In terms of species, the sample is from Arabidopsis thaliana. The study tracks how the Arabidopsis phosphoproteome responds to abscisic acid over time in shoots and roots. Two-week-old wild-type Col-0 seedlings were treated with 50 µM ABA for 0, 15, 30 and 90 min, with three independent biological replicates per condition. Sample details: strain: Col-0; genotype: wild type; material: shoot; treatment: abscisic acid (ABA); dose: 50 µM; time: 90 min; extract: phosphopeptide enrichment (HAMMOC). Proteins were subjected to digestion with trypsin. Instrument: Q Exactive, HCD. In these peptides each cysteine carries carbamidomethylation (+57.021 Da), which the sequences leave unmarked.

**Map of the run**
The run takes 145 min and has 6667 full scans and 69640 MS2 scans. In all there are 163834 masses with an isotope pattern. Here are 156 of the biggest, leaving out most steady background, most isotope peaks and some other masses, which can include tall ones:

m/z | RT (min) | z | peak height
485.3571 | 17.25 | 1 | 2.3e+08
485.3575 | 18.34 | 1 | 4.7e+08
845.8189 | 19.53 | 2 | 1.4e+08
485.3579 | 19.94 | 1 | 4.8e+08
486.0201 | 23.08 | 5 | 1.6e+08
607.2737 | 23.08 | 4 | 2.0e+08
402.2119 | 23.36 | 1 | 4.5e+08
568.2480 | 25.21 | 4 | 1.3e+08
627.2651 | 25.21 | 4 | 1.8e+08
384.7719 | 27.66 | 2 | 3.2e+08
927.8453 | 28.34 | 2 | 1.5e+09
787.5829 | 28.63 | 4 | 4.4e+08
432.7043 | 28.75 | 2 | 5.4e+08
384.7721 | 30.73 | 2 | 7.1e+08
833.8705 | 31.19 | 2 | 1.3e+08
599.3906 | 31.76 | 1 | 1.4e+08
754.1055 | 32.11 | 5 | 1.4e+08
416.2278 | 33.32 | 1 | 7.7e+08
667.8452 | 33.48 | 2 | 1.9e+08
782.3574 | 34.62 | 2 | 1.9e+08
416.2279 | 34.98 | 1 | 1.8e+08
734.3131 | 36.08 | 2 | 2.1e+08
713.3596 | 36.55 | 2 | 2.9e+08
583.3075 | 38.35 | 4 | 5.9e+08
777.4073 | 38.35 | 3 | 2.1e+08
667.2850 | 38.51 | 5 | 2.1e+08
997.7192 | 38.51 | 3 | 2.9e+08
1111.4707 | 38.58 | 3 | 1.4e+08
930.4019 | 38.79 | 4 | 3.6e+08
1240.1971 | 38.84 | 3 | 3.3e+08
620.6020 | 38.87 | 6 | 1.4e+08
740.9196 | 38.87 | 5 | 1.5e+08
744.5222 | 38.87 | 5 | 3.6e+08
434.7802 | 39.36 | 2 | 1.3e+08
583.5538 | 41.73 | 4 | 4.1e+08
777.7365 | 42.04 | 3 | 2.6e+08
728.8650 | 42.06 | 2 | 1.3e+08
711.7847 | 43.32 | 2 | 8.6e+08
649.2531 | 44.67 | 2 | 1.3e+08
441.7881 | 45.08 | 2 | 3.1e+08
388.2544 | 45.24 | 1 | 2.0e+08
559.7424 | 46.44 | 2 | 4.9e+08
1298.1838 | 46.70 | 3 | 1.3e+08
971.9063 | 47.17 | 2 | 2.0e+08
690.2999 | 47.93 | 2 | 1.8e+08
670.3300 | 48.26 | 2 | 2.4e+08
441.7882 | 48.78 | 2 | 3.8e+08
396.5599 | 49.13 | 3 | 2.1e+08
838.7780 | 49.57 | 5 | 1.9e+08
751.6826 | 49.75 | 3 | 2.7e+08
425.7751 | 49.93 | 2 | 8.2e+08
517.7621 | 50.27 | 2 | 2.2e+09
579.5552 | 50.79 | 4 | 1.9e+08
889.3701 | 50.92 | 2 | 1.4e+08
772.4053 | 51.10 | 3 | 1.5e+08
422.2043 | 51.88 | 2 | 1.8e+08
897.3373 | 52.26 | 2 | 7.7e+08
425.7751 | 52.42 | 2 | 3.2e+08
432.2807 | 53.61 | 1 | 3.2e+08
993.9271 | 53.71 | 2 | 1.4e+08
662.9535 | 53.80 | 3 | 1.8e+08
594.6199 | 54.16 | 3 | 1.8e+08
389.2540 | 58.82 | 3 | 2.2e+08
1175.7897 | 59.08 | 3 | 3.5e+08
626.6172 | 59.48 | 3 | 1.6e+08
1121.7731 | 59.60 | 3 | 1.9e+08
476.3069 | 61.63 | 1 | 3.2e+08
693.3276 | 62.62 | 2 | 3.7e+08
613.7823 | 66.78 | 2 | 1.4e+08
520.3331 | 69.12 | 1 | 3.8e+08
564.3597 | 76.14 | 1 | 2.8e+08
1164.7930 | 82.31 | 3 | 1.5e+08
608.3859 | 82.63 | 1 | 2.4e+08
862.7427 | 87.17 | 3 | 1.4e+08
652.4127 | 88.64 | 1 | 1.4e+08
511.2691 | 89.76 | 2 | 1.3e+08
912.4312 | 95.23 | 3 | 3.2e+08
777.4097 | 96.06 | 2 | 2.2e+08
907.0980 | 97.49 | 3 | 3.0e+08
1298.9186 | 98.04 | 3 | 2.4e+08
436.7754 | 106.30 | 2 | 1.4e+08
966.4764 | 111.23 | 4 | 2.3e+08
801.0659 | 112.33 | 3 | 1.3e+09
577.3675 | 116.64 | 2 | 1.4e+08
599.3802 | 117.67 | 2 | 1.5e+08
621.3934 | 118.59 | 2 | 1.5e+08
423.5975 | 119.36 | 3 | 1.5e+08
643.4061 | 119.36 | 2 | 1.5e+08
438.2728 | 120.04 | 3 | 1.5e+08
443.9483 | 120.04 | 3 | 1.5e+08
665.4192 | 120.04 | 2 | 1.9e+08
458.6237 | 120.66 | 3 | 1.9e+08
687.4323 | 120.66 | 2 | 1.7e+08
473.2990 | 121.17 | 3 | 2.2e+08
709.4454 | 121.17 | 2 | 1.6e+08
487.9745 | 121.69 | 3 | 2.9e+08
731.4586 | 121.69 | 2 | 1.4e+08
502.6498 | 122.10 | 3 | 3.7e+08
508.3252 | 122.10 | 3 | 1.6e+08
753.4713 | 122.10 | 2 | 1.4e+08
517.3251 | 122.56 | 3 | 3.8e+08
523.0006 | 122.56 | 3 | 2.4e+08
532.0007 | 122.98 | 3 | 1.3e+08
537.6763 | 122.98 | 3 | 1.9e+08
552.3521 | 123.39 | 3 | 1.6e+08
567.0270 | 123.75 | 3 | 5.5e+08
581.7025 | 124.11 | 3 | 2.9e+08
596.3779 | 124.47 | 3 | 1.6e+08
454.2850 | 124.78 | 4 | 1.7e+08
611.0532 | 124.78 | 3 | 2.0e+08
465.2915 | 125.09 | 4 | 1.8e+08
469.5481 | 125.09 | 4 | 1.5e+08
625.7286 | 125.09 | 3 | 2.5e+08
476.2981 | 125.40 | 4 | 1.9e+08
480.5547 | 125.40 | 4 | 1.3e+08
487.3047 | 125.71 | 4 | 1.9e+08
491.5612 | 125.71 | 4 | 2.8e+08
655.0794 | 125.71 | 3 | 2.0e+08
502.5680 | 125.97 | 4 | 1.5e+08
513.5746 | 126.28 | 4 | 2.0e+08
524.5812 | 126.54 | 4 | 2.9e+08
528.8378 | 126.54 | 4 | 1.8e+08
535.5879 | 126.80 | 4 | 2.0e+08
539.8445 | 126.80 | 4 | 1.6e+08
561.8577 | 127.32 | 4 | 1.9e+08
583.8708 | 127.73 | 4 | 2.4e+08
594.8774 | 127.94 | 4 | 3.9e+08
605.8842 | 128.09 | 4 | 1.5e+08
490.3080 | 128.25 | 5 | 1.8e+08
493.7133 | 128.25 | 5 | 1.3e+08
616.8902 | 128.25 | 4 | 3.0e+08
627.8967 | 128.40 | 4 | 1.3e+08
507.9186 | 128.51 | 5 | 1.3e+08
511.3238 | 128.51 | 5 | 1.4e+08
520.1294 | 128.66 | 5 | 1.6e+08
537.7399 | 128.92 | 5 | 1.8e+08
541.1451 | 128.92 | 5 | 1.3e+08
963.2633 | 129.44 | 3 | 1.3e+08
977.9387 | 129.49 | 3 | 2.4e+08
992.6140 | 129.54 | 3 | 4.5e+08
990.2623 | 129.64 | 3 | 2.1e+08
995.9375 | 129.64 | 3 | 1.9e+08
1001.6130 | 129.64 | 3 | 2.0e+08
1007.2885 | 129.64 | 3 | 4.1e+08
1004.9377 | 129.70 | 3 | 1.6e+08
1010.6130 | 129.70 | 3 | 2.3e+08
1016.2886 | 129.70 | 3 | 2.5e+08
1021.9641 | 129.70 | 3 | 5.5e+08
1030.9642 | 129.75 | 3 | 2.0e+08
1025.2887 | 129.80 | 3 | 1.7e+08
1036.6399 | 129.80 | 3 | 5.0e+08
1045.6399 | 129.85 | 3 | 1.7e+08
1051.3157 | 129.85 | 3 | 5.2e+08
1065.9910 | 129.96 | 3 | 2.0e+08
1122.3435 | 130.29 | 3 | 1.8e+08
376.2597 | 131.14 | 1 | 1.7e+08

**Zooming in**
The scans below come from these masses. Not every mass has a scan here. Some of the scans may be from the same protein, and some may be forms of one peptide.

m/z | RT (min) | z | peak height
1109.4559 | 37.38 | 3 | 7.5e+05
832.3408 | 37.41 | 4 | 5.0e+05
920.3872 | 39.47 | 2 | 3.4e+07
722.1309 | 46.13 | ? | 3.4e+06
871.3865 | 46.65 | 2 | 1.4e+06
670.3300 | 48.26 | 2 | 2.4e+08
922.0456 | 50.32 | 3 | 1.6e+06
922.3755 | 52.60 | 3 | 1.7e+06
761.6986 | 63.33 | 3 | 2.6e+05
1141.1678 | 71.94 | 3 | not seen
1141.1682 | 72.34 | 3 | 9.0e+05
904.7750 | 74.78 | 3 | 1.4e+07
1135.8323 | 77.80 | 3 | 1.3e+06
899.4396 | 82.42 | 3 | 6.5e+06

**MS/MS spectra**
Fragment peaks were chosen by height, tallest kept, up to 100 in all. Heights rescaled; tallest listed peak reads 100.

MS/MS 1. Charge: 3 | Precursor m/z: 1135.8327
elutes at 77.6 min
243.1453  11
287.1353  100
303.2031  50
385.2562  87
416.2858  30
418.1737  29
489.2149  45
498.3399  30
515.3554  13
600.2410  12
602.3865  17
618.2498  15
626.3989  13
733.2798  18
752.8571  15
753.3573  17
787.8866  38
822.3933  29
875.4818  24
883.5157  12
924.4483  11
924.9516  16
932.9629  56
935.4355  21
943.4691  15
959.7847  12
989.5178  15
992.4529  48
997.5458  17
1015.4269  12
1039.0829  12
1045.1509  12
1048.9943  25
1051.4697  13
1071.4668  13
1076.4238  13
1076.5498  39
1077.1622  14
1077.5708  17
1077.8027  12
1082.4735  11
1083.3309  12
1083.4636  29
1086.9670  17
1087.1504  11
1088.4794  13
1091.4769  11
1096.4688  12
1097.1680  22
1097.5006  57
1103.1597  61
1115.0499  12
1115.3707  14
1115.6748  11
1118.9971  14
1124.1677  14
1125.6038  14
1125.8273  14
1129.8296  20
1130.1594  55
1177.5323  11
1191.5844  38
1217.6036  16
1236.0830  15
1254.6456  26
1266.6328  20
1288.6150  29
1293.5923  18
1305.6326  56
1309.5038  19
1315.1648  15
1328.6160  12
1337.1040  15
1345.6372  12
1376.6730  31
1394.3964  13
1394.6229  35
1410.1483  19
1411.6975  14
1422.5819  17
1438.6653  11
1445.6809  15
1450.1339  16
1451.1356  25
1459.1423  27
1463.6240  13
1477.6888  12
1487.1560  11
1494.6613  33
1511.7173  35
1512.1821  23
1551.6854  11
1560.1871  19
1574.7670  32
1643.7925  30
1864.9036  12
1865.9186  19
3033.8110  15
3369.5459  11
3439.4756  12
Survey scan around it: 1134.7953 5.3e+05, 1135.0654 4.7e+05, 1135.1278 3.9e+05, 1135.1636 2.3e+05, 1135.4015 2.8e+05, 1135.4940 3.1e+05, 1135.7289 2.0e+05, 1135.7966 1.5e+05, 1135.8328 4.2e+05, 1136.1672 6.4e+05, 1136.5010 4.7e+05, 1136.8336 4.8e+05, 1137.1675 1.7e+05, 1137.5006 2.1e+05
Best hit: SAQMAEDSDTCLLNKS(ph)PTANDSNGSESVIGVK - 0.99
Source protein: Protein REDUCED CHLOROPLAST COVERAGE 2 (REC2, F4JKH6)
Labelled peaks: 243.1453: int(NK), 287.1353: b3, 303.2031: y3, 416.2858: y4, 418.1737: b4, 489.2149: b5, 515.3554: y5, 600.2410: b6-H2O, 602.3865: y6, 618.2498: b6, 733.2798: b7, 787.8866: y16 2+, 822.3933: y17-H3PO4 2+, 875.4818: y9, 935.4355: y18 2+, 943.4691: y19-H3PO4 2+, 989.5178: y10, 992.4529: y19 2+, 1015.4269: b18 2+, 1048.9943: y20 2+, 1076.5498: y11, 1103.1597: precursor-H3PO4 3+, 1129.8296: precursor-H2O 3+, 1130.1594: precursor-NH3 3+, 1191.5844: y12, 1236.0830: y23 2+, 1288.6150: y13-NH3, 1293.5923: y24 2+, 1305.6326: y13, 1309.5038: b12, 1337.1040: y25 2+, 1345.6372: y26-H3PO4 2+, 1376.6730: y14, 1394.6229: y26 2+, 1410.1483: y27-H3PO4 2+, 1422.5819: b13, 1445.6809: y28-H3PO4 2+, 1450.1339: y27-H2O 2+, 1459.1423: y27 2+, 1494.6613: y28 2+, 1551.6854: y29-NH3 2+, 1560.1871: y29 2+, 1574.7670: y16, 1643.7925: y17-H3PO4

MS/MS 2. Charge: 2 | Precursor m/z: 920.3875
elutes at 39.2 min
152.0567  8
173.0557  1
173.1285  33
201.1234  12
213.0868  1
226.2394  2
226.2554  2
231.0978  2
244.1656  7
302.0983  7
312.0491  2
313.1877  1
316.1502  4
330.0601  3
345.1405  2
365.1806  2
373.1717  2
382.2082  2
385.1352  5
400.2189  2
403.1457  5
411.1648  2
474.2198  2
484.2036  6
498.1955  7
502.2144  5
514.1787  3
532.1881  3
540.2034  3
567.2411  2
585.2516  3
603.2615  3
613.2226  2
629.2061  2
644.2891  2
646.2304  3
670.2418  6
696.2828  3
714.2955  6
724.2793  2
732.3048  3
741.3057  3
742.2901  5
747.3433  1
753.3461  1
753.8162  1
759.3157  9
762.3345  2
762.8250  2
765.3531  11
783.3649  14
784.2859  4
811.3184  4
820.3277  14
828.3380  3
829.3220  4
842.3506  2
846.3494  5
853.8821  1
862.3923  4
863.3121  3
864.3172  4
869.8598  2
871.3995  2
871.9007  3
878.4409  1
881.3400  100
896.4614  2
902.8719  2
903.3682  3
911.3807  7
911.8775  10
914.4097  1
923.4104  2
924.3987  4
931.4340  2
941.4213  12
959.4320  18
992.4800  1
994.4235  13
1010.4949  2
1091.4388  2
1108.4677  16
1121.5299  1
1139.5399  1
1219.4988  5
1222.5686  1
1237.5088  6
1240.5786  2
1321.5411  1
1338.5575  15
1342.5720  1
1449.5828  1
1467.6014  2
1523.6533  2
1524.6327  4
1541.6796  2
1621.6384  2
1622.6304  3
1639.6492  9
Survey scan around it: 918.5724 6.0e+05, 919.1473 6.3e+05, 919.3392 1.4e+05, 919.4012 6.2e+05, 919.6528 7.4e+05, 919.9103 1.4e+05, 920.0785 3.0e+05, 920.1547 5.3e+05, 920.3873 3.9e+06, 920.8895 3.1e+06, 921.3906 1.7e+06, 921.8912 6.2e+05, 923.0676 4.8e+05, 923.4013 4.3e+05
Best hit: TVDGETENLPNGDSS(ph)PK - 0.98
Source protein: Protein REDUCED CHLOROPLAST COVERAGE 2 (REC2, F4JKH6)
Labelled peaks: 173.0557: int(DG), 173.1285: a2, 201.1234: b2, 213.0868: int(ET-H2O), 231.0978: int(ET), 244.1656: y2, 302.0983: int(DGE), 313.1877: y3-H3PO4, 316.1502: b3, 345.1405: int(TEN), 373.1717: b4, 382.2082: int(LPNG), 400.2189: y4-H3PO4, 403.1457: int(DGET), 411.1648: y3, 474.2198: a5, 484.2036: b5-H2O, 498.1955: y4, 502.2144: b5, 585.2516: b6-H2O, 603.2615: b6, 613.2226: y5, 670.2418: y6, 714.2955: b7-H2O, 732.3048: b7, 753.8162: y14-H2O 2+, 783.3649: y8-H3PO4, 784.2859: y7, 811.3184: y15-H2O 2+, 820.3277: y15 2+, 828.3380: b8-H2O, 829.3220: b8-NH3, 846.3494: b8, 864.3172: y8-NH3, 869.8598: y16 2+, 871.3995: precursor-H3PO4 2+, 871.9007: precursor-H3PO4 2+ 13C, 881.3400: y8, 911.3807: precursor-H2O 2+, 911.8775: precursor-NH3 2+, 931.4340: a9, 941.4213: b9-H2O, 959.4320: b9, 994.4235: y9, 1010.4949: y10-H3PO4, 1091.4388: y10-NH3, 1108.4677: y10, 1139.5399: y11-H3PO4, 1219.4988: y11-H2O, 1237.5088: y11, 1240.5786: y12-H3PO4, 1321.5411: y12-NH3, 1338.5575: y12, 1342.5720: b13, 1449.5828: y13-H2O, 1467.6014: y13, 1524.6327: y14, 1541.6796: y15-H3PO4, 1621.6384: y15-H2O, 1622.6304: y15-NH3, 1639.6492: y15

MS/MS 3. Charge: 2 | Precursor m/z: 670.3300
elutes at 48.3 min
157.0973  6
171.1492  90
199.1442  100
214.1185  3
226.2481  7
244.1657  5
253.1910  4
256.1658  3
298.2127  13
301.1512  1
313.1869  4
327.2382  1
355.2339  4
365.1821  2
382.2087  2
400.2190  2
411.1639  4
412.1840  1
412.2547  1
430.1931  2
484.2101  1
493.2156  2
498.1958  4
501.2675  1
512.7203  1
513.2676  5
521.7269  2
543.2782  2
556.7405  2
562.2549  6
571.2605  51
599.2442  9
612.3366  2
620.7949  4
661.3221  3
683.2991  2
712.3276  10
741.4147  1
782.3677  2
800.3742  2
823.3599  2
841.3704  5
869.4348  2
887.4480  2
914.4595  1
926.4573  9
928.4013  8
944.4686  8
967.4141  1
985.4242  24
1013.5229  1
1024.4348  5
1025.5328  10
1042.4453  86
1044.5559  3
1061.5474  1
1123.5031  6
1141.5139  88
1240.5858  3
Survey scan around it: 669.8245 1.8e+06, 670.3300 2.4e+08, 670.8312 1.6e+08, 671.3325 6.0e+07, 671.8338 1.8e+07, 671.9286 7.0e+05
Best hit: VVVGGSELTSS(ph)PK - 0.98
Source protein: Protein REDUCED CHLOROPLAST COVERAGE 2 (REC2, F4JKH6)
Labelled peaks: 157.0973: int(VG), 171.1492: a2, 199.1442: b2, 214.1185: int(VGG), 244.1657: y2, 256.1658: int(VVG), 298.2127: b3, 301.1512: int(VGGS), 313.1869: y3-H3PO4, 327.2382: a4, 355.2339: b4, 400.2190: y4-H3PO4, 411.1639: y3, 412.1840: y7-H2O 2+, 412.2547: b5, 484.2101: y9-H2O 2+, 493.2156: y9 2+, 498.1958: y4, 501.2675: y5-H3PO4, 512.7203: y10-H2O 2+, 521.7269: y10 2+, 562.2549: y11-H2O 2+, 571.2605: y11 2+, 599.2442: y5, 620.7949: y12 2+, 661.3221: precursor-H2O 2+, 712.3276: y6, 741.4147: b8, 823.3599: y7-H2O, 841.3704: y7, 887.4480: y9-H3PO4, 928.4013: y8, 944.4686: y10-H3PO4, 967.4141: y9-H2O, 985.4242: y9, 1024.4348: y10-H2O, 1042.4453: y10, 1123.5031: y11-H2O, 1141.5139: y11, 1240.5858: y12

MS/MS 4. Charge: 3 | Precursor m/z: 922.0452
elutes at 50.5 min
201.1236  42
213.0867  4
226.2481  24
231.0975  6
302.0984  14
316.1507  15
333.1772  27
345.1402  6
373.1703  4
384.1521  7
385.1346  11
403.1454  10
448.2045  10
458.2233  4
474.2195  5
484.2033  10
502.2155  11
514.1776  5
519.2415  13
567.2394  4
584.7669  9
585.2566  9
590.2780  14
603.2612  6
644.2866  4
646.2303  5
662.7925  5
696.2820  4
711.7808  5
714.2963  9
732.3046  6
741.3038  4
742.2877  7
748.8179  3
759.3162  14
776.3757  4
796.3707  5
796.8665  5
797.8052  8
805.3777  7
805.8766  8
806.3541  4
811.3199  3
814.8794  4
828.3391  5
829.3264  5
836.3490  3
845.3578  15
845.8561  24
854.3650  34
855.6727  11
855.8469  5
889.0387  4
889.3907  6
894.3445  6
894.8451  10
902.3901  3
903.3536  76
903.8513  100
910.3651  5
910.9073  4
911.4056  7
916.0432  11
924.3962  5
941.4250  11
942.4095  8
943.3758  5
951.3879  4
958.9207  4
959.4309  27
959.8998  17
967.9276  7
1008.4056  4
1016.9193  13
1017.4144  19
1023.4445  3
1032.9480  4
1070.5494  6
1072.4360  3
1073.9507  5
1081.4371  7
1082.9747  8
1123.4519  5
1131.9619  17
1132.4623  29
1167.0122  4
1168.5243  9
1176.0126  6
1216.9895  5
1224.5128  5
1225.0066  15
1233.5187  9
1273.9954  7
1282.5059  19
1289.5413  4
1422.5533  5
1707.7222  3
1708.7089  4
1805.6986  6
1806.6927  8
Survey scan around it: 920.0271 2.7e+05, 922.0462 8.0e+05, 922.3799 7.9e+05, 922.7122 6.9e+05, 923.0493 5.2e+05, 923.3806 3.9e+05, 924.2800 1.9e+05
Relative to scan 2, this peptide measures about 924.35 Da heavier. Recurring here: scan 2's b2, b3, b4, b5, b6, b7 and b9. Moved by the same mass, divided by the ion's charge: scan 2's y2 to 1168.5243 (y11 here), y4 to 1422.5533 (y13 here), y8 to 1805.6986 (y17 here), y15 2+ to 1282.5059 (y24 2+ here).
Best hit: TVDGETENLPNGDSS(ph)PKS(ph)SVAADGEK - 0.80 or TVDGETENLPNGDS(ph)SPKS(ph)SVAADGEK - 0.10
The fragments leave the site open.
Source protein: Protein REDUCED CHLOROPLAST COVERAGE 2 (REC2, F4JKH6)
Labelled peaks under the best match: 201.1236: b2, 213.0867: int(ET-H2O), 231.0975: int(ET), 302.0984: int(DGE), 316.1507: b3, 333.1772: y3, 345.1402: int(TEN), 373.1703: b4, 384.1521: int(PNGD), 403.1454: int(DGET), 448.2045: y4, 458.2233: int(TENL), 474.2195: a5, 484.2033: b5-H2O, 502.2155: b5, 519.2415: y5, 584.7669: y11 2+, 585.2566: b6-H2O, 590.2780: y6, 603.2612: b6, 662.7925: y13-H3PO4 2+, 711.7808: y13 2+, 714.2963: b7-H2O, 732.3046: b7, 748.8179: y15-H3PO4 2+, 776.3757: y8, 797.8052: y15 2+, 828.3391: b8-H2O, 829.3264: b8-NH3, 854.3650: y17-H3PO4 2+, 889.3907: precursor-H3PO4 3+, 894.3445: y17-H2O 2+, 894.8451: y17-NH3 2+, 903.3536: y17 2+, 903.8513: y17 2+ 13C, 910.9073: y18-H3PO4 2+, 911.4056: y18-H3PO4 2+ 13C, 916.0432: precursor-H2O 3+, 941.4250: b9-H2O, 942.4095: b9-NH3, 943.3758: y9, 951.3879: y18-NH3 2+, 959.4309: b9, 959.8998: y18 2+, 967.9276: y19-H3PO4 2+, 1008.4056: y19-NH3 2+, 1016.9193: y19 2+, 1017.4144: y19 2+ 13C, 1070.5494: y11-H3PO4, 1072.4360: y20-H2O 2+, 1081.4371: y20 2+, 1082.9747: y21-H3PO4 2+, 1123.4519: b21 2+, 1131.9619: y21 2+, 1132.4623: y21 2+ 13C, 1168.5243: y11, 1176.0126: y23-H3PO4 2+, 1233.5187: y24-H3PO4 2+, 1273.9954: y24-NH3 2+, 1282.5059: y24 2+, 1422.5533: y13, 1707.7222: y17-H3PO4, 1805.6986: y17, 1806.6927: y17 13C

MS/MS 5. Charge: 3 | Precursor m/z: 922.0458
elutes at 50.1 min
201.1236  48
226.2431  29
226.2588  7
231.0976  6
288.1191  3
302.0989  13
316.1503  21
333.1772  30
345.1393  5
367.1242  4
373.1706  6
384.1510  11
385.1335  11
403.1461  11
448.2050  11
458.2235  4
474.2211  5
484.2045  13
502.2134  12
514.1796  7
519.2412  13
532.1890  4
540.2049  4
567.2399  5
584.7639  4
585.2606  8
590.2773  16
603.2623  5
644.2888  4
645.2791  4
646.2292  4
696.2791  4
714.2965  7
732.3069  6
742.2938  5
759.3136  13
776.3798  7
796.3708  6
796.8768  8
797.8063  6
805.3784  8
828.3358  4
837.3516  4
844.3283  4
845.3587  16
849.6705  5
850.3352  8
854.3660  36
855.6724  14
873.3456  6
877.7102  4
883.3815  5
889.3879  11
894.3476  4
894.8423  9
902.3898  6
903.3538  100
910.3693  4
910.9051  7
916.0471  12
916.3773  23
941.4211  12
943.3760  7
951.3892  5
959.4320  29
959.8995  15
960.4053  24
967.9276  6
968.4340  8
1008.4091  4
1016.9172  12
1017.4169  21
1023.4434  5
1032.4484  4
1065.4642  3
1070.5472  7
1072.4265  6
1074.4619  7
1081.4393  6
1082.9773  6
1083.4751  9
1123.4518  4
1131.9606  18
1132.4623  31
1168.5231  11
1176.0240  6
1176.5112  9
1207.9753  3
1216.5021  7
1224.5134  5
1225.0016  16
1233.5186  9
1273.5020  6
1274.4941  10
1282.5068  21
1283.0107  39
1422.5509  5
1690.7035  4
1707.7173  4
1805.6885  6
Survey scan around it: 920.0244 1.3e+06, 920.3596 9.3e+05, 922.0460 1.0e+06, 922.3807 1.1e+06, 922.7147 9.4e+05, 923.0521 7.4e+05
Against scan 2, this peptide measures about 924.36 Da heavier. Shared peaks include that scan's b2, b3, b4, b5, b6, b7 and b9. Shifted by that mass, divided by the ion's charge: that scan's y2 to 1168.5231 (y11 here), y4 to 1422.5509 (y13 here), y8 to 1805.6885 (y17 here), y15 2+ to 1282.5068 (y24 2+ here).
Best hit: TVDGETENLPNGDSS(ph)PKS(ph)SVAADGEK - 0.80 or TVDGETENLPNGDS(ph)SPKS(ph)SVAADGEK - 0.15
The fragments leave the site open.
Source protein: Protein REDUCED CHLOROPLAST COVERAGE 2 (REC2, F4JKH6)
Labelled peaks under the best match: 201.1236: b2, 231.0976: int(ET), 288.1191: int(GET), 302.0989: int(DGE), 316.1503: b3, 333.1772: y3, 345.1393: int(TEN), 373.1706: b4, 384.1510: int(PNGD), 403.1461: int(DGET), 448.2050: y4, 458.2235: int(TENL), 474.2211: a5, 484.2045: b5-H2O, 502.2134: b5, 519.2412: y5, 584.7639: y11 2+, 590.2773: y6, 603.2623: b6, 714.2965: b7-H2O, 732.3069: b7, 776.3798: y8, 797.8063: y15 2+, 828.3358: b8-H2O, 854.3660: y17-H3PO4 2+, 889.3879: precursor-H3PO4 3+, 894.3476: y17-H2O 2+, 894.8423: y17-NH3 2+, 903.3538: y17 2+, 910.9051: y18-H3PO4 2+, 916.0471: precursor-H2O 3+, 916.3773: precursor-NH3 3+, 941.4211: b9-H2O, 943.3760: y9, 951.3892: y18-NH3 2+, 959.4320: b9, 959.8995: y18 2+, 960.4053: y18 2+ 13C, 967.9276: y19-H3PO4 2+, 968.4340: y19-H3PO4 2+ 13C, 1008.4091: y19-NH3 2+, 1016.9172: y19 2+, 1017.4169: y19 2+ 13C, 1032.4484: y20-H3PO4 2+, 1070.5472: y11-H3PO4, 1072.4265: y20-H2O 2+, 1074.4619: b21-H3PO4 2+, 1081.4393: y20 2+, 1082.9773: y21-H3PO4 2+, 1083.4751: y21-H3PO4 2+ 13C, 1123.4518: b21 2+, 1131.9606: y21 2+, 1132.4623: y21 2+ 13C, 1168.5231: y11, 1207.9753: b23-NH3 2+, 1225.0016: y23 2+, 1233.5186: y24-H3PO4 2+, 1273.5020: y24-H2O 2+, 1282.5068: y24 2+, 1283.0107: y24 2+ 13C, 1422.5509: y13, 1707.7173: y17-H3PO4, 1805.6885: y17

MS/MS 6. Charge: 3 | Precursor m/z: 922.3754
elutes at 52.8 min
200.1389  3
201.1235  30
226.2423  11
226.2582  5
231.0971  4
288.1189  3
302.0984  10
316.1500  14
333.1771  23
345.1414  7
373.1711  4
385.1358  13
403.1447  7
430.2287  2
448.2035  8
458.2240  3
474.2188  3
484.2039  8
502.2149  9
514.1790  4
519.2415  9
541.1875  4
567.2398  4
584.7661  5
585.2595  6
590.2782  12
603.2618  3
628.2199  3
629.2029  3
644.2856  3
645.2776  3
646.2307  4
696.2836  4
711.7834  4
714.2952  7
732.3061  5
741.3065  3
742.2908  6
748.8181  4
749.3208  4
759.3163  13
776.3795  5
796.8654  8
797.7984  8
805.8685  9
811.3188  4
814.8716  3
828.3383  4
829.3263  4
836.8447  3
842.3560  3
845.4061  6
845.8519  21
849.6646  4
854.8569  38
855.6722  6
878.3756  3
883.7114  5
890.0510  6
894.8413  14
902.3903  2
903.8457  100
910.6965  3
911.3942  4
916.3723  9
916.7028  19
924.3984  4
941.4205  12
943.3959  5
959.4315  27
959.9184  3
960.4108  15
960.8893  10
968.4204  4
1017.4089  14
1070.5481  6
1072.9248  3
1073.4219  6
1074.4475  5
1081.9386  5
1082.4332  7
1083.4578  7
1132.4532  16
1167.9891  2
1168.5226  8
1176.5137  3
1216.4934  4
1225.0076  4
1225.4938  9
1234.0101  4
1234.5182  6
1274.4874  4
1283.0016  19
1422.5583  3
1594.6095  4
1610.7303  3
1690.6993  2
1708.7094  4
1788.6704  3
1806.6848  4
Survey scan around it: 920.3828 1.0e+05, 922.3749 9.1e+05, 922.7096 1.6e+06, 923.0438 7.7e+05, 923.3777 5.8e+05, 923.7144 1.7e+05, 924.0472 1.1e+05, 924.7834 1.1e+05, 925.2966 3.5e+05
Compared with scan 2, the neutral mass is about 925.34 Da heavier. Recurring here: scan 2's b2, b3, b4, b5, b6, b7 and b9. Shifted by that mass, divided by the ion's charge: that scan's y8 to 1806.6848 (y17 here), y15 2+ to 1283.0016 (y24 2+ here).
Best hit: TVDGETENLPN(deam)GDSS(ph)PKS(ph)SVAADGEK - 0.90
Source protein: Protein REDUCED CHLOROPLAST COVERAGE 2 (REC2, F4JKH6)
Labelled peaks: 201.1235: b2, 231.0971: int(ET), 288.1189: int(GET), 302.0984: int(DGE), 316.1500: b3, 333.1771: y3, 345.1414: int(TEN), 373.1711: b4, 385.1358: int(PN(deam)GD), 403.1447: int(DGET), 448.2035: y4, 458.2240: int(TENL), 474.2188: a5, 484.2039: b5-H2O, 502.2149: b5, 519.2415: y5, 584.7661: y11 2+, 590.2782: y6, 603.2618: b6, 711.7834: y13 2+, 714.2952: b7-H2O, 732.3061: b7, 748.8181: y15-H3PO4 2+, 749.3208: y15-H3PO4 2+ 13C, 776.3795: y8, 797.7984: y15 2+, 828.3383: b8-H2O, 829.3263: b8-NH3, 845.4061: y9-H3PO4, 854.8569: y17-H3PO4 2+, 855.6722: y24 3+, 894.8413: y17-H2O 2+, 903.8457: y17 2+, 911.3942: y18-H3PO4 2+, 916.3723: precursor-H2O 3+, 916.7028: precursor-NH3 3+, 941.4205: b9-H2O, 959.4315: b9, 968.4204: y19-H3PO4 2+, 1017.4089: y19 2+, 1070.5481: y11-H3PO4, 1072.9248: y20-H2O 2+, 1073.4219: y20-NH3 2+, 1081.9386: y20 2+, 1082.4332: y20 2+ 13C, 1083.4578: y21-H3PO4 2+, 1132.4532: y21 2+, 1167.9891: b23-H3PO4 2+, 1168.5226: y11, 1225.4938: y23 2+, 1234.0101: y24-H3PO4 2+, 1234.5182: y24-H3PO4 2+ 13C, 1274.4874: y24-NH3 2+, 1283.0016: y24 2+, 1422.5583: y13, 1594.6095: y15, 1708.7094: y17-H3PO4, 1788.6704: y17-H2O, 1806.6848: y17

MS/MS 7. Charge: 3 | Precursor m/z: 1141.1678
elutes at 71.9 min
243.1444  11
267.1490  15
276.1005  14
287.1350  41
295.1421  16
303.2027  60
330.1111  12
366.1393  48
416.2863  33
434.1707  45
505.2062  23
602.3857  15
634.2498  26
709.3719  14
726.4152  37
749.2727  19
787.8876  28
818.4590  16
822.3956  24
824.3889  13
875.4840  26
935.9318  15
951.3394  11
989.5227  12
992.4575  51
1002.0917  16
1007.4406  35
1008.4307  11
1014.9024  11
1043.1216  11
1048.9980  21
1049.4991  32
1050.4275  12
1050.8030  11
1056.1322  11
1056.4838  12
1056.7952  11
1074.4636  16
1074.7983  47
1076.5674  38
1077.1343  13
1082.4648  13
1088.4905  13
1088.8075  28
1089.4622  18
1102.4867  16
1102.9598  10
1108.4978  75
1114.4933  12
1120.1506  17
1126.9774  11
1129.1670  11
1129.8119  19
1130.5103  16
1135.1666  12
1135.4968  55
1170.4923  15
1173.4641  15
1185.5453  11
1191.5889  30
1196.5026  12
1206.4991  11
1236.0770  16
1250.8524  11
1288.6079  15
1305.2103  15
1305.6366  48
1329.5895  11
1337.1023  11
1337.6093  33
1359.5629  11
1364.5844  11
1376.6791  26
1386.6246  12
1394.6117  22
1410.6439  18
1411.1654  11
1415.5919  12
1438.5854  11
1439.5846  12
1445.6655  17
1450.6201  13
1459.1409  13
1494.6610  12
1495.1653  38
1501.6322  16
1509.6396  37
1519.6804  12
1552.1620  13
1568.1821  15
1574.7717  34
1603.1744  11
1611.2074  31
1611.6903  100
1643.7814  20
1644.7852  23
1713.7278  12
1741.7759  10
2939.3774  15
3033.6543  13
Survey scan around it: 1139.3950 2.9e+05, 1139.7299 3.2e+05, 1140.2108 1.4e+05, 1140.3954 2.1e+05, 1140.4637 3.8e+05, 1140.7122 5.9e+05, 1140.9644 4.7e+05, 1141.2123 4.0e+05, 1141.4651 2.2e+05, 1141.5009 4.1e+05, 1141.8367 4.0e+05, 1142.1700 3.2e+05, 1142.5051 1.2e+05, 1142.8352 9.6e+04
Against scan 1, this peptide measures about 16.01 Da heavier. Shared peaks include scan 1's y16 2+, y19 2+, y20 2+, y23 2+, y25 2+, y26 2+, y27 2+ and y28 2+. Moved by the same mass, divided by the ion's charge: scan 1's b4 to 434.1707, b6 to 634.2498, b7 to 749.2727, b13 to 1438.5854, y29 2+ to 1568.1821.
Best hit: SAQM(ox)AEDSDTCLLNKS(ph)PTANDSNGSESVIGVK - 0.99
Source protein: Protein REDUCED CHLOROPLAST COVERAGE 2 (REC2, F4JKH6)
Labelled peaks: 243.1444: int(NK), 276.1005: int(QM(ox)), 287.1350: b3, 303.2027: y3, 416.2863: y4, 434.1707: b4, 505.2062: b5, 602.3857: y6, 634.2498: b6, 749.2727: b7, 787.8876: y16 2+, 818.4590: y8, 822.3956: y17-H3PO4 2+, 875.4840: y9, 951.3394: b9, 989.5227: y10, 992.4575: y19 2+, 1014.9024: b18-NH3 2+, 1048.9980: y20 2+, 1049.4991: y20 2+ 13C, 1050.4275: b19-NH3 2+, 1076.5674: y11, 1108.4978: precursor-H3PO4 3+, 1135.1666: precursor-H2O 3+, 1135.4968: precursor-NH3 3+, 1173.4641: b21 2+, 1185.5453: y22 2+, 1191.5889: y12, 1236.0770: y23 2+, 1288.6079: y13-NH3, 1305.6366: y13, 1337.1023: y25 2+, 1337.6093: y25 2+ 13C, 1376.6791: y14, 1394.6117: y26 2+, 1438.5854: b13, 1439.5846: b13 13C, 1445.6655: y28-H3PO4 2+, 1450.6201: y27-NH3 2+, 1459.1409: y27 2+, 1494.6610: y28 2+, 1495.1653: y28 2+ 13C, 1568.1821: y29 2+, 1574.7717: y16, 1643.7814: y17-H3PO4, 1644.7852: y17-H3PO4 13C, 1741.7759: y17

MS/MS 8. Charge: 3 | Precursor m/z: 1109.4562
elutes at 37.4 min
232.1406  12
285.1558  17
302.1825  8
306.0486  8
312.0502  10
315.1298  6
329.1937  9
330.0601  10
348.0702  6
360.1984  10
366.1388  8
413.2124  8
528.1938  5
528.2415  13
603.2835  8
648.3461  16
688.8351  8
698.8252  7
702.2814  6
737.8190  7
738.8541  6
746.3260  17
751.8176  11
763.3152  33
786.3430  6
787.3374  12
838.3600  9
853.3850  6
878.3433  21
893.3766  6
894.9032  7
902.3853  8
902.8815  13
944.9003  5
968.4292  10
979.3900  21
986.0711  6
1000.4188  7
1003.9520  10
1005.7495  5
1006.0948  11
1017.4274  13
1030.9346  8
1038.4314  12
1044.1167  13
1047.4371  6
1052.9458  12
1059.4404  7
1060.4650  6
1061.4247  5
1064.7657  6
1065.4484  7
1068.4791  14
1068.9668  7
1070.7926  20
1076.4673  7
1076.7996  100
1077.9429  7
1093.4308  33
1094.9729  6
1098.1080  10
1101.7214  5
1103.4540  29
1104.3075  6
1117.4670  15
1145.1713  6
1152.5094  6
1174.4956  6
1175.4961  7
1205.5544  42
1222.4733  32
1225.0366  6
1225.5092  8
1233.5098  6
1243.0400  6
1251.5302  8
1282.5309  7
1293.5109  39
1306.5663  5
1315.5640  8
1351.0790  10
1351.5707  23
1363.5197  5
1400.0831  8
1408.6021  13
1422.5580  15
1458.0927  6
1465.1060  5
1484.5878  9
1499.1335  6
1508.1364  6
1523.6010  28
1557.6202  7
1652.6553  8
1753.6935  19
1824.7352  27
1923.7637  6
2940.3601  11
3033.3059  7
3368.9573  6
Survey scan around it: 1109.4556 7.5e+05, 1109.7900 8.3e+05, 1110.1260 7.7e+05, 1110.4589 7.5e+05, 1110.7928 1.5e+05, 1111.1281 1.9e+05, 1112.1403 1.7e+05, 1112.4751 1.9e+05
Best hit: VNAQDAES(ph)ENKHVATETEAENTDCNEQGR - 0.99
Source protein: Protein REDUCED CHLOROPLAST COVERAGE 2 (REC2, F4JKH6)
Labelled peaks: 232.1406: y2, 285.1558: b3, 315.1298: int(AQD), 360.1984: y3, 413.2124: b4, 528.2415: b5, 603.2835: y5, 702.2814: b12 2+, 751.8176: b13 2+, 763.3152: y6, 787.3374: b14 2+, 853.3850: b16-H3PO4 2+, 878.3433: y7, 893.3766: b16-H2O 2+, 902.3853: b16 2+, 902.8815: b16 2+ 13C, 968.4292: b18-H3PO4 2+, 979.3900: y8, 1003.9520: b19-H3PO4 2+, 1017.4274: b18 2+, 1030.9346: y18 2+, 1052.9458: b19 2+, 1068.4791: b20-H3PO4 2+, 1076.7996: precursor-H3PO4 3+, 1093.4308: y9, 1094.9729: y19 2+, 1103.4540: precursor-H2O 3+, 1117.4670: b20 2+, 1174.4956: b21 2+, 1222.4733: y10, 1282.5309: b23 2+, 1293.5109: y11, 1315.5640: y23-H3PO4 2+, 1351.0790: y24-H3PO4 2+, 1351.5707: y24-H3PO4 2+ 13C, 1408.6021: y25-H3PO4 2+, 1422.5580: y12, 1499.1335: b27-H3PO4 2+, 1508.1364: y27-H3PO4 2+, 1523.6010: y13, 1652.6553: y14, 1753.6935: y15, 1824.7352: y16

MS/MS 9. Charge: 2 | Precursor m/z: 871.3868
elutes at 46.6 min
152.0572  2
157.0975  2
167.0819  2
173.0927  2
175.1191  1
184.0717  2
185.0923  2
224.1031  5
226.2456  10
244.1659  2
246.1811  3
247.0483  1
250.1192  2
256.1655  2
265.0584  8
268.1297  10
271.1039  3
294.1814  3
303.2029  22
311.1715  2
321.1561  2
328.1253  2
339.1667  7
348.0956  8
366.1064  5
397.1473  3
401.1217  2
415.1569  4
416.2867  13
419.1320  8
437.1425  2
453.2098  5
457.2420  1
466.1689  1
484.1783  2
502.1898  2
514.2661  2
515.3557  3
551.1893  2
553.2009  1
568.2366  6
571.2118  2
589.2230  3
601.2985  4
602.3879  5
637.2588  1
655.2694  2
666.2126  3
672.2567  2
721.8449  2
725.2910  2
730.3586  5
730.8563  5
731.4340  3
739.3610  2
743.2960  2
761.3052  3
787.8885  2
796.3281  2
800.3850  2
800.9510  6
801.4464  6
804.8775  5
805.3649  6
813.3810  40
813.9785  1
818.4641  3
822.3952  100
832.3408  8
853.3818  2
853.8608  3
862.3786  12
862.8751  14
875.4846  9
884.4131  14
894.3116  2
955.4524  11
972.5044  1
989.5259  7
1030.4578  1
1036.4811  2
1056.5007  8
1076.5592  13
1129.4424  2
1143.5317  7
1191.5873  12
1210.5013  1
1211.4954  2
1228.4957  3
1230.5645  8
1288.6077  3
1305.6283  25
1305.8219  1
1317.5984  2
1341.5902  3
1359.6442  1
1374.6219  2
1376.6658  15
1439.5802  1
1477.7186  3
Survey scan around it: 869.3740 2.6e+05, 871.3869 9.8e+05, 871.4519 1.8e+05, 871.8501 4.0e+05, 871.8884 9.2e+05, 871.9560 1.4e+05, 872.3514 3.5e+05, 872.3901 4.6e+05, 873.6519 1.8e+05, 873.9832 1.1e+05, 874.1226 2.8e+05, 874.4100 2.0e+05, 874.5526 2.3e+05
Against scan 1, the neutral mass is about 1663.72 Da lighter. The peaks in common include scan 1's y6, y9, y10, y11, y12, y13, y14 and y16 2+.
Best hit: S(ph)PTANDSNGSESVIGVK - 0.99
Source protein: Protein REDUCED CHLOROPLAST COVERAGE 2 (REC2, F4JKH6)
Labelled peaks: 157.0975: int(GV), 167.0819: b2-H3PO4, 173.0927: int(TA), 246.1811: y2, 247.0483: b2-H2O, 265.0584: b2, 268.1297: b3-H3PO4, 303.2029: y3, 339.1667: b4-H3PO4, 348.0956: b3-H2O, 366.1064: b3, 416.2867: y4, 419.1320: b4-H2O, 437.1425: b4, 453.2098: b5-H3PO4, 515.3557: y5, 551.1893: b5, 568.2366: b6-H3PO4, 602.3879: y6, 655.2694: b7-H3PO4, 666.2126: b6, 730.3586: y15-H2O 2+, 730.8563: y15-H2O 2+ 13C, 731.4340: y7, 739.3610: y15 2+, 787.8885: y16 2+, 818.4641: y8, 822.3952: precursor-H3PO4 2+, 862.3786: precursor-H2O 2+, 862.8751: precursor-NH3 2+, 875.4846: y9, 972.5044: y10-NH3, 989.5259: y10, 1076.5592: y11, 1129.4424: b12-H3PO4, 1191.5873: y12, 1288.6077: y13-NH3, 1305.6283: y13, 1341.5902: b14-H3PO4, 1359.6442: y14-NH3, 1376.6658: y14, 1439.5802: b14, 1477.7186: y15

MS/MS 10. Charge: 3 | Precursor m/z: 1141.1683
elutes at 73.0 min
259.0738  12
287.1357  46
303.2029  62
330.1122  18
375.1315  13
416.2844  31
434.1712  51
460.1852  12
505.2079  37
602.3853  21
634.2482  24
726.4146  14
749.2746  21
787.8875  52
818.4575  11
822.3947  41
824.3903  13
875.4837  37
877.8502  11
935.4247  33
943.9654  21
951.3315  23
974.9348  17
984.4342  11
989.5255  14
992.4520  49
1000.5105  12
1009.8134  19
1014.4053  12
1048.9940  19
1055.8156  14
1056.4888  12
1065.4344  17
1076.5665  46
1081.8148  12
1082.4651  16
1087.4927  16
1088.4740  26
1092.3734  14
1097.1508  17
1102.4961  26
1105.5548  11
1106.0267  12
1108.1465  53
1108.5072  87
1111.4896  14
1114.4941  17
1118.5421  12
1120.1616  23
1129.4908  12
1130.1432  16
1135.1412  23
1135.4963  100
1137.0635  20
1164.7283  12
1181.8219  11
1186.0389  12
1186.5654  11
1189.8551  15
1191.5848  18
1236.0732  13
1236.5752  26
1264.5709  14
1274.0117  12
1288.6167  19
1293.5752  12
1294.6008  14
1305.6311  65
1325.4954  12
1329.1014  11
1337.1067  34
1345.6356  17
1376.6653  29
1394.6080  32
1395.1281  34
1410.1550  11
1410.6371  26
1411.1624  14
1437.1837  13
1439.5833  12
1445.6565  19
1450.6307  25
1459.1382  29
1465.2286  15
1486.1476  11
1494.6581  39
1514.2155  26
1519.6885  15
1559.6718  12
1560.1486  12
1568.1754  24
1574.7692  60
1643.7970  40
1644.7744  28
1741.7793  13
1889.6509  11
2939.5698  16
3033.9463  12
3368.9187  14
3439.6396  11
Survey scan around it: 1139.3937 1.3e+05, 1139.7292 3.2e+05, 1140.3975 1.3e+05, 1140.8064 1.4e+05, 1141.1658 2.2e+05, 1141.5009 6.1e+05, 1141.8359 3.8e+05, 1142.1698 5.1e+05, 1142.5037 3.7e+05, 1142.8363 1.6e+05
Same precursor as scan 7. Recurring here: that scan's y19 2+, y20 2+, y23 2+, y25 2+, y26 2+, y27 2+, y28 2+ and y29 2+.
Best hit: SAQM(ox)AEDSDTCLLNKS(ph)PTANDSNGSESVIGVK - 0.99
Source protein: Protein REDUCED CHLOROPLAST COVERAGE 2 (REC2, F4JKH6)
Labelled peaks: 287.1357: b3, 303.2029: y3, 416.2844: y4, 434.1712: b4, 505.2079: b5, 602.3853: y6, 634.2482: b6, 749.2746: b7, 787.8875: y16 2+, 818.4575: y8, 822.3947: y17-H3PO4 2+, 875.4837: y9, 935.4247: y18 2+, 951.3315: b9, 989.5255: y10, 992.4520: y19 2+, 1014.4053: b18-H2O 2+, 1048.9940: y20 2+, 1076.5665: y11, 1088.4740: y30 3+, 1105.5548: y21 2+, 1108.5072: precursor-H3PO4 3+, 1135.1412: precursor-H2O 3+, 1135.4963: precursor-NH3 3+, 1191.5848: y12, 1236.0732: y23 2+, 1236.5752: y23 2+ 13C, 1274.0117: b23 2+, 1288.6167: y13-NH3, 1293.5752: y24 2+, 1305.6311: y13, 1325.4954: b12, 1337.1067: y25 2+, 1345.6356: y26-H3PO4 2+, 1376.6653: y14, 1394.6080: y26 2+, 1410.1550: y27-H3PO4 2+, 1445.6565: y28-H3PO4 2+, 1450.6307: y27-NH3 2+, 1459.1382: y27 2+, 1486.1476: y28-NH3 2+, 1494.6581: y28 2+, 1559.6718: y29-NH3 2+, 1560.1486: b29 2+, 1568.1754: y29 2+, 1574.7692: y16, 1643.7970: y17-H3PO4, 1741.7793: y17

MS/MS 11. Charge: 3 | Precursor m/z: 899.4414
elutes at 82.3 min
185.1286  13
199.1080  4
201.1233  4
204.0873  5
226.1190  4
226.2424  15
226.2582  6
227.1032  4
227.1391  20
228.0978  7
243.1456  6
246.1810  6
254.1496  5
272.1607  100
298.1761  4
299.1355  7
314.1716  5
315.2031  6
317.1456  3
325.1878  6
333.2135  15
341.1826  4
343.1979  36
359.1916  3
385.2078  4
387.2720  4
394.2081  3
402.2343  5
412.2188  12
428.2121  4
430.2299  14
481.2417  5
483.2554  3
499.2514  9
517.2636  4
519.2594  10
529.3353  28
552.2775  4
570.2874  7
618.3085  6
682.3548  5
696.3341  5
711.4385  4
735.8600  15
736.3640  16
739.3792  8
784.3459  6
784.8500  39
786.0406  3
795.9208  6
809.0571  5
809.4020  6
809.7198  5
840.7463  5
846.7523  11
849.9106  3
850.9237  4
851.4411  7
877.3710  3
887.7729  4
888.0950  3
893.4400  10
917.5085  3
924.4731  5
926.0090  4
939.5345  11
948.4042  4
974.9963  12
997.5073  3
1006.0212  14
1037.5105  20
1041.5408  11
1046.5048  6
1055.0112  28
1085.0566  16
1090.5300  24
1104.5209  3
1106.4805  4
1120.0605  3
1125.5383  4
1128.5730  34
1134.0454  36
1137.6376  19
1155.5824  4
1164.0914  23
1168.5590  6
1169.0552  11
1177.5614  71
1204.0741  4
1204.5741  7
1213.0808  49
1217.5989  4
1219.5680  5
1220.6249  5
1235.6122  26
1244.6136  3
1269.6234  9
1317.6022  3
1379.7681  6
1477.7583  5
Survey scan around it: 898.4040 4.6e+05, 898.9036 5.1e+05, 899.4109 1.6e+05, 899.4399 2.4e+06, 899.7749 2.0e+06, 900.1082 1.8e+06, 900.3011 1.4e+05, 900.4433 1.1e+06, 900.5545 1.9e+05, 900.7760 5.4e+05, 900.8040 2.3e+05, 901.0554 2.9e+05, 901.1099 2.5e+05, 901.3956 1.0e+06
Best hit: SALASSACTEQINKPTPMLS(ph)PVSVK - 0.99
Source protein: Protein REDUCED CHLOROPLAST COVERAGE 2 (REC2, F4JKH6)
Labelled peaks: 185.1286: int(AL), 199.1080: int(PT), 243.1456: int(NK), 246.1810: y2, 254.1496: b3-H2O, 272.1607: b3, 315.2031: y3-H2O, 317.1456: int(ASSA), 325.1878: b4-H2O, 333.2135: y3, 343.1979: b4, 359.1916: int(LASS), 402.2343: a5, 412.2188: b5-H2O, 430.2299: b5, 499.2514: b6-H2O, 517.2636: b6, 519.2594: y9 2+, 529.3353: y5, 570.2874: b7-H2O, 618.3085: y11 2+, 682.3548: y12 2+, 696.3341: y6, 711.4385: y7-H3PO4, 739.3792: y13 2+, 795.9208: y14 2+, 809.0571: y22 3+, 846.7523: y23 3+, 851.4411: y15-NH3 2+, 893.4400: precursor-H2O 3+, 924.4731: y16 2+, 926.0090: y17-H3PO4 2+, 939.5345: y9-H3PO4, 974.9963: y17 2+, 1006.0212: y18-H3PO4 2+, 1037.5105: y9, 1041.5408: y19-H3PO4 2+, 1046.5048: y18-NH3 2+, 1055.0112: y18 2+, 1085.0566: y20-H3PO4 2+, 1090.5300: y19 2+, 1106.4805: b11, 1125.5383: y20-NH3 2+, 1128.5730: y21-H3PO4 2+, 1134.0454: y20 2+, 1137.6376: y11-H3PO4, 1164.0914: y22-H3PO4 2+, 1168.5590: y21-H2O 2+, 1169.0552: y21-NH3 2+, 1177.5614: y21 2+, 1204.0741: y22-H2O 2+, 1204.5741: y22-NH3 2+, 1213.0808: y22 2+, 1217.5989: y11-H2O, 1219.5680: b12, 1220.6249: y23-H3PO4 2+, 1235.6122: y11, 1269.6234: y23 2+, 1379.7681: y13-H3PO4, 1477.7583: y13

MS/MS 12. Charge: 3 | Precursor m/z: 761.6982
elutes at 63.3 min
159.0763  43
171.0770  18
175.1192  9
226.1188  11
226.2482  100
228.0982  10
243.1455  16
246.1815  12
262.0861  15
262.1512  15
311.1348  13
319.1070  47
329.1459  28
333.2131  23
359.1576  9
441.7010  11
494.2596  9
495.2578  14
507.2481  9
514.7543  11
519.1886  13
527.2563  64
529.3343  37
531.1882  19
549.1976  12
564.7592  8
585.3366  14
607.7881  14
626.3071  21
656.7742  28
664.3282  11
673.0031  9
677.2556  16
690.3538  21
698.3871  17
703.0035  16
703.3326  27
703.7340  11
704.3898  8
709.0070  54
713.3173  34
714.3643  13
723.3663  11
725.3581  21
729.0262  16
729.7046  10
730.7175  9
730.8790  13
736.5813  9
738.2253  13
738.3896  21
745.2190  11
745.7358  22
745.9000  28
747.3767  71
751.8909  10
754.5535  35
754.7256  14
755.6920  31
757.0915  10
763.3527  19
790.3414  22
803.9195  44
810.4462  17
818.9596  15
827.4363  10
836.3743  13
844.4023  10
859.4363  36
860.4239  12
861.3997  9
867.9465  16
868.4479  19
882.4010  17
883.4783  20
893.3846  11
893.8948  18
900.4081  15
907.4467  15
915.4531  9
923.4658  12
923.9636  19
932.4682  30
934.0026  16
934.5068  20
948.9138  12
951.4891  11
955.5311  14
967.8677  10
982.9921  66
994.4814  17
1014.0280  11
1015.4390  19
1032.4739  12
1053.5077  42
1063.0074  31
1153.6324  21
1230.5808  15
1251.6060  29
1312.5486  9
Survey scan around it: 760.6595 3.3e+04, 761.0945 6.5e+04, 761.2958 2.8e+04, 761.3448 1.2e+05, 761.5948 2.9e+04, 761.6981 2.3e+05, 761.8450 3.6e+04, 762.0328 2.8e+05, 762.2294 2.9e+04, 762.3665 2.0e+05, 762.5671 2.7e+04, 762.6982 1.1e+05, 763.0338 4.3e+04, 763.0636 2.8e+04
Relative to scan 11, the neutral mass is about 413.23 Da lighter. Recurring here: scan 11's y2, y3 and y5. Shifted by that mass, divided by the ion's charge: scan 11's y23 2+ to 1063.0074 (y18 2+ here), y23 3+ to 709.0070 (y18 3+ here).
Best hit: SACTEQINKPTPM(ox)LS(ph)PVSVK - 0.99
Source protein: Protein REDUCED CHLOROPLAST COVERAGE 2 (REC2, F4JKH6)
Labelled peaks: 159.0763: b2, 243.1455: int(NK), 246.1815: y2, 262.0861: int(CT), 319.1070: b3, 333.2131: y3, 359.1576: int(TEQ), 495.2578: y9-CH4SO 2+, 519.1886: int(CTEQ), 527.2563: y9 2+, 529.3343: y5, 531.1882: b5-H2O, 549.1976: b5, 626.3071: y11 2+, 677.2556: b6, 690.3538: y12 2+, 698.3871: y13-H3PO4 2+, 709.0070: y18 3+, 747.3767: y13 2+, 755.6920: precursor-H2O 3+, 790.3414: b7, 803.9195: y14 2+, 818.9596: y15-H3PO4 2+, 859.4363: y15-NH3 2+, 867.9465: y15 2+, 868.4479: y15 2+ 13C, 883.4783: y16-H3PO4 2+, 923.4658: y16-H2O 2+, 923.9636: y16-NH3 2+, 932.4682: y16 2+, 934.0026: y17-H3PO4 2+, 934.5068: y17-H3PO4 2+ 13C, 955.5311: y9-H3PO4, 982.9921: y17 2+, 1014.0280: y18-H3PO4 2+, 1032.4739: b9, 1053.5077: y9, 1063.0074: y18 2+, 1153.6324: y11-H3PO4, 1230.5808: b11, 1251.6060: y11

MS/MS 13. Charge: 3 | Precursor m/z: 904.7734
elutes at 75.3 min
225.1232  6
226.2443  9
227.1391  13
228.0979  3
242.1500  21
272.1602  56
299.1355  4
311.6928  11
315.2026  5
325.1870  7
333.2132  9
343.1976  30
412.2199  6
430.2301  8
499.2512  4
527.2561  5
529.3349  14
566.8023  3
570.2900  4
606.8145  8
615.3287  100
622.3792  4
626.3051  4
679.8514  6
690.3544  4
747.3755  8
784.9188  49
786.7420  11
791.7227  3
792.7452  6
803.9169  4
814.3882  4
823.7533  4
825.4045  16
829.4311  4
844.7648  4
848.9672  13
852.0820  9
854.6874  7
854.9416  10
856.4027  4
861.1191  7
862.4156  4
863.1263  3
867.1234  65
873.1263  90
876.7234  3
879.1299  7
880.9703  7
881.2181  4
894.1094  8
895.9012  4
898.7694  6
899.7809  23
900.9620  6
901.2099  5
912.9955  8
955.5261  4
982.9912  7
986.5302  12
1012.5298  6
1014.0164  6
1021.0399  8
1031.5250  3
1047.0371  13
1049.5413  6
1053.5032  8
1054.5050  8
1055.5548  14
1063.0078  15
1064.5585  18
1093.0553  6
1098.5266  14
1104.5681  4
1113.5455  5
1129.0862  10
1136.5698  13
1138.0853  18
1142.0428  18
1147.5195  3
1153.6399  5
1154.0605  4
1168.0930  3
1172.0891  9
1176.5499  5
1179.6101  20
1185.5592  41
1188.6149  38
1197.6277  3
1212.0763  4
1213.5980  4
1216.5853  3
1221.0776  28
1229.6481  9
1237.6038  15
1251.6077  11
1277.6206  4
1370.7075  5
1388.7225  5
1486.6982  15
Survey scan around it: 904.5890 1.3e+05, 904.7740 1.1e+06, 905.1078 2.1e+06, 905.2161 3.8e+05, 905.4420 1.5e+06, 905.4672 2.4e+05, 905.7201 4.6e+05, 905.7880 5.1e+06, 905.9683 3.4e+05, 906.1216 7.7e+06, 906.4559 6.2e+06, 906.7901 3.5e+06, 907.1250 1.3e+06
Against scan 11, this peptide measures about 16.00 Da heavier. Shared peaks include that scan's b3, b4, b5, y3 and y5. Shifted by that mass, divided by the ion's charge: scan 11's y9 to 1053.5032, y9 2+ to 527.2561, y11 to 1251.6077, y11 2+ to 626.3051, y12 2+ to 690.3544.
Best hit: SALASSACTEQINKPTPM(ox)LS(ph)PVSVK - 0.98
Source protein: Protein REDUCED CHLOROPLAST COVERAGE 2 (REC2, F4JKH6)
Labelled peaks: 272.1602: b3, 315.2026: y3-H2O, 325.1870: b4-H2O, 333.2132: y3, 343.1976: b4, 412.2199: b5-H2O, 430.2301: b5, 499.2512: b6-H2O, 527.2561: y9 2+, 529.3349: y5, 570.2900: b7-H2O, 626.3051: y11 2+, 690.3544: y12 2+, 747.3755: y13 2+, 803.9169: y14 2+, 814.3882: y22 3+, 852.0820: y23 3+, 898.7694: precursor-H2O 3+, 955.5261: y9-H3PO4, 982.9912: y17 2+, 1014.0164: y18-H3PO4 2+, 1049.5413: y19-H3PO4 2+, 1053.5032: y9, 1054.5050: y9 13C, 1063.0078: y18 2+, 1093.0553: y20-H3PO4 2+, 1098.5266: y19 2+, 1136.5698: y21-H3PO4 2+, 1142.0428: y20 2+, 1153.6399: y11-H3PO4, 1172.0891: y22-H3PO4 2+, 1176.5499: y21-H2O 2+, 1185.5592: y21 2+, 1212.0763: y22-H2O 2+, 1221.0776: y22 2+, 1251.6077: y11, 1277.6206: y23 2+

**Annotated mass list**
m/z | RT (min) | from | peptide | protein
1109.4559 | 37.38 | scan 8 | VNAQDAES(ph)ENKHVATETEAENTDCNEQGR | REC2
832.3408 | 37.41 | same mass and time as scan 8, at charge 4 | VNAQDAES(ph)ENKHVATETEAENTDCNEQGR | REC2
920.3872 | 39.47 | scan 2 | TVDGETENLPNGDSS(ph)PK | REC2
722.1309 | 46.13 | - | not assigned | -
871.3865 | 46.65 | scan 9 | S(ph)PTANDSNGSESVIGVK | REC2
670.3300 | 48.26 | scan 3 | VVVGGSELTSS(ph)PK | REC2
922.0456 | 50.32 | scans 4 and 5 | TVDGETENLPNGDSS(ph)PKS(ph)SVAADGEK (site uncertain) | REC2
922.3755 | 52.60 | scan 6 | TVDGETENLPN(deam)GDSS(ph)PKS(ph)SVAADGEK | REC2
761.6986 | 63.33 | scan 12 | SACTEQINKPTPM(ox)LS(ph)PVSVK | REC2
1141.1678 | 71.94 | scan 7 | SAQM(ox)AEDSDTCLLNKS(ph)PTANDSNGSESVIGVK | REC2
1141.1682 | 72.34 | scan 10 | SAQM(ox)AEDSDTCLLNKS(ph)PTANDSNGSESVIGVK | REC2
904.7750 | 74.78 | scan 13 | SALASSACTEQINKPTPM(ox)LS(ph)PVSVK | REC2
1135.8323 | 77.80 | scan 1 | SAQMAEDSDTCLLNKS(ph)PTANDSNGSESVIGVK | REC2
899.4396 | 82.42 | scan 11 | SALASSACTEQINKPTPMLS(ph)PVSVK | REC2

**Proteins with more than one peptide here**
- Scans 1, 2, 3, 4, 5, 6, 7, 8, 9, 10, 11, 12 and 13: 8 peptides of Protein REDUCED CHLOROPLAST COVERAGE 2 (REC2, F4JKH6). These scans cover residues 1341-1365, 1414-1455, 1486-1517 and 1529-1554 of its 1819 residues.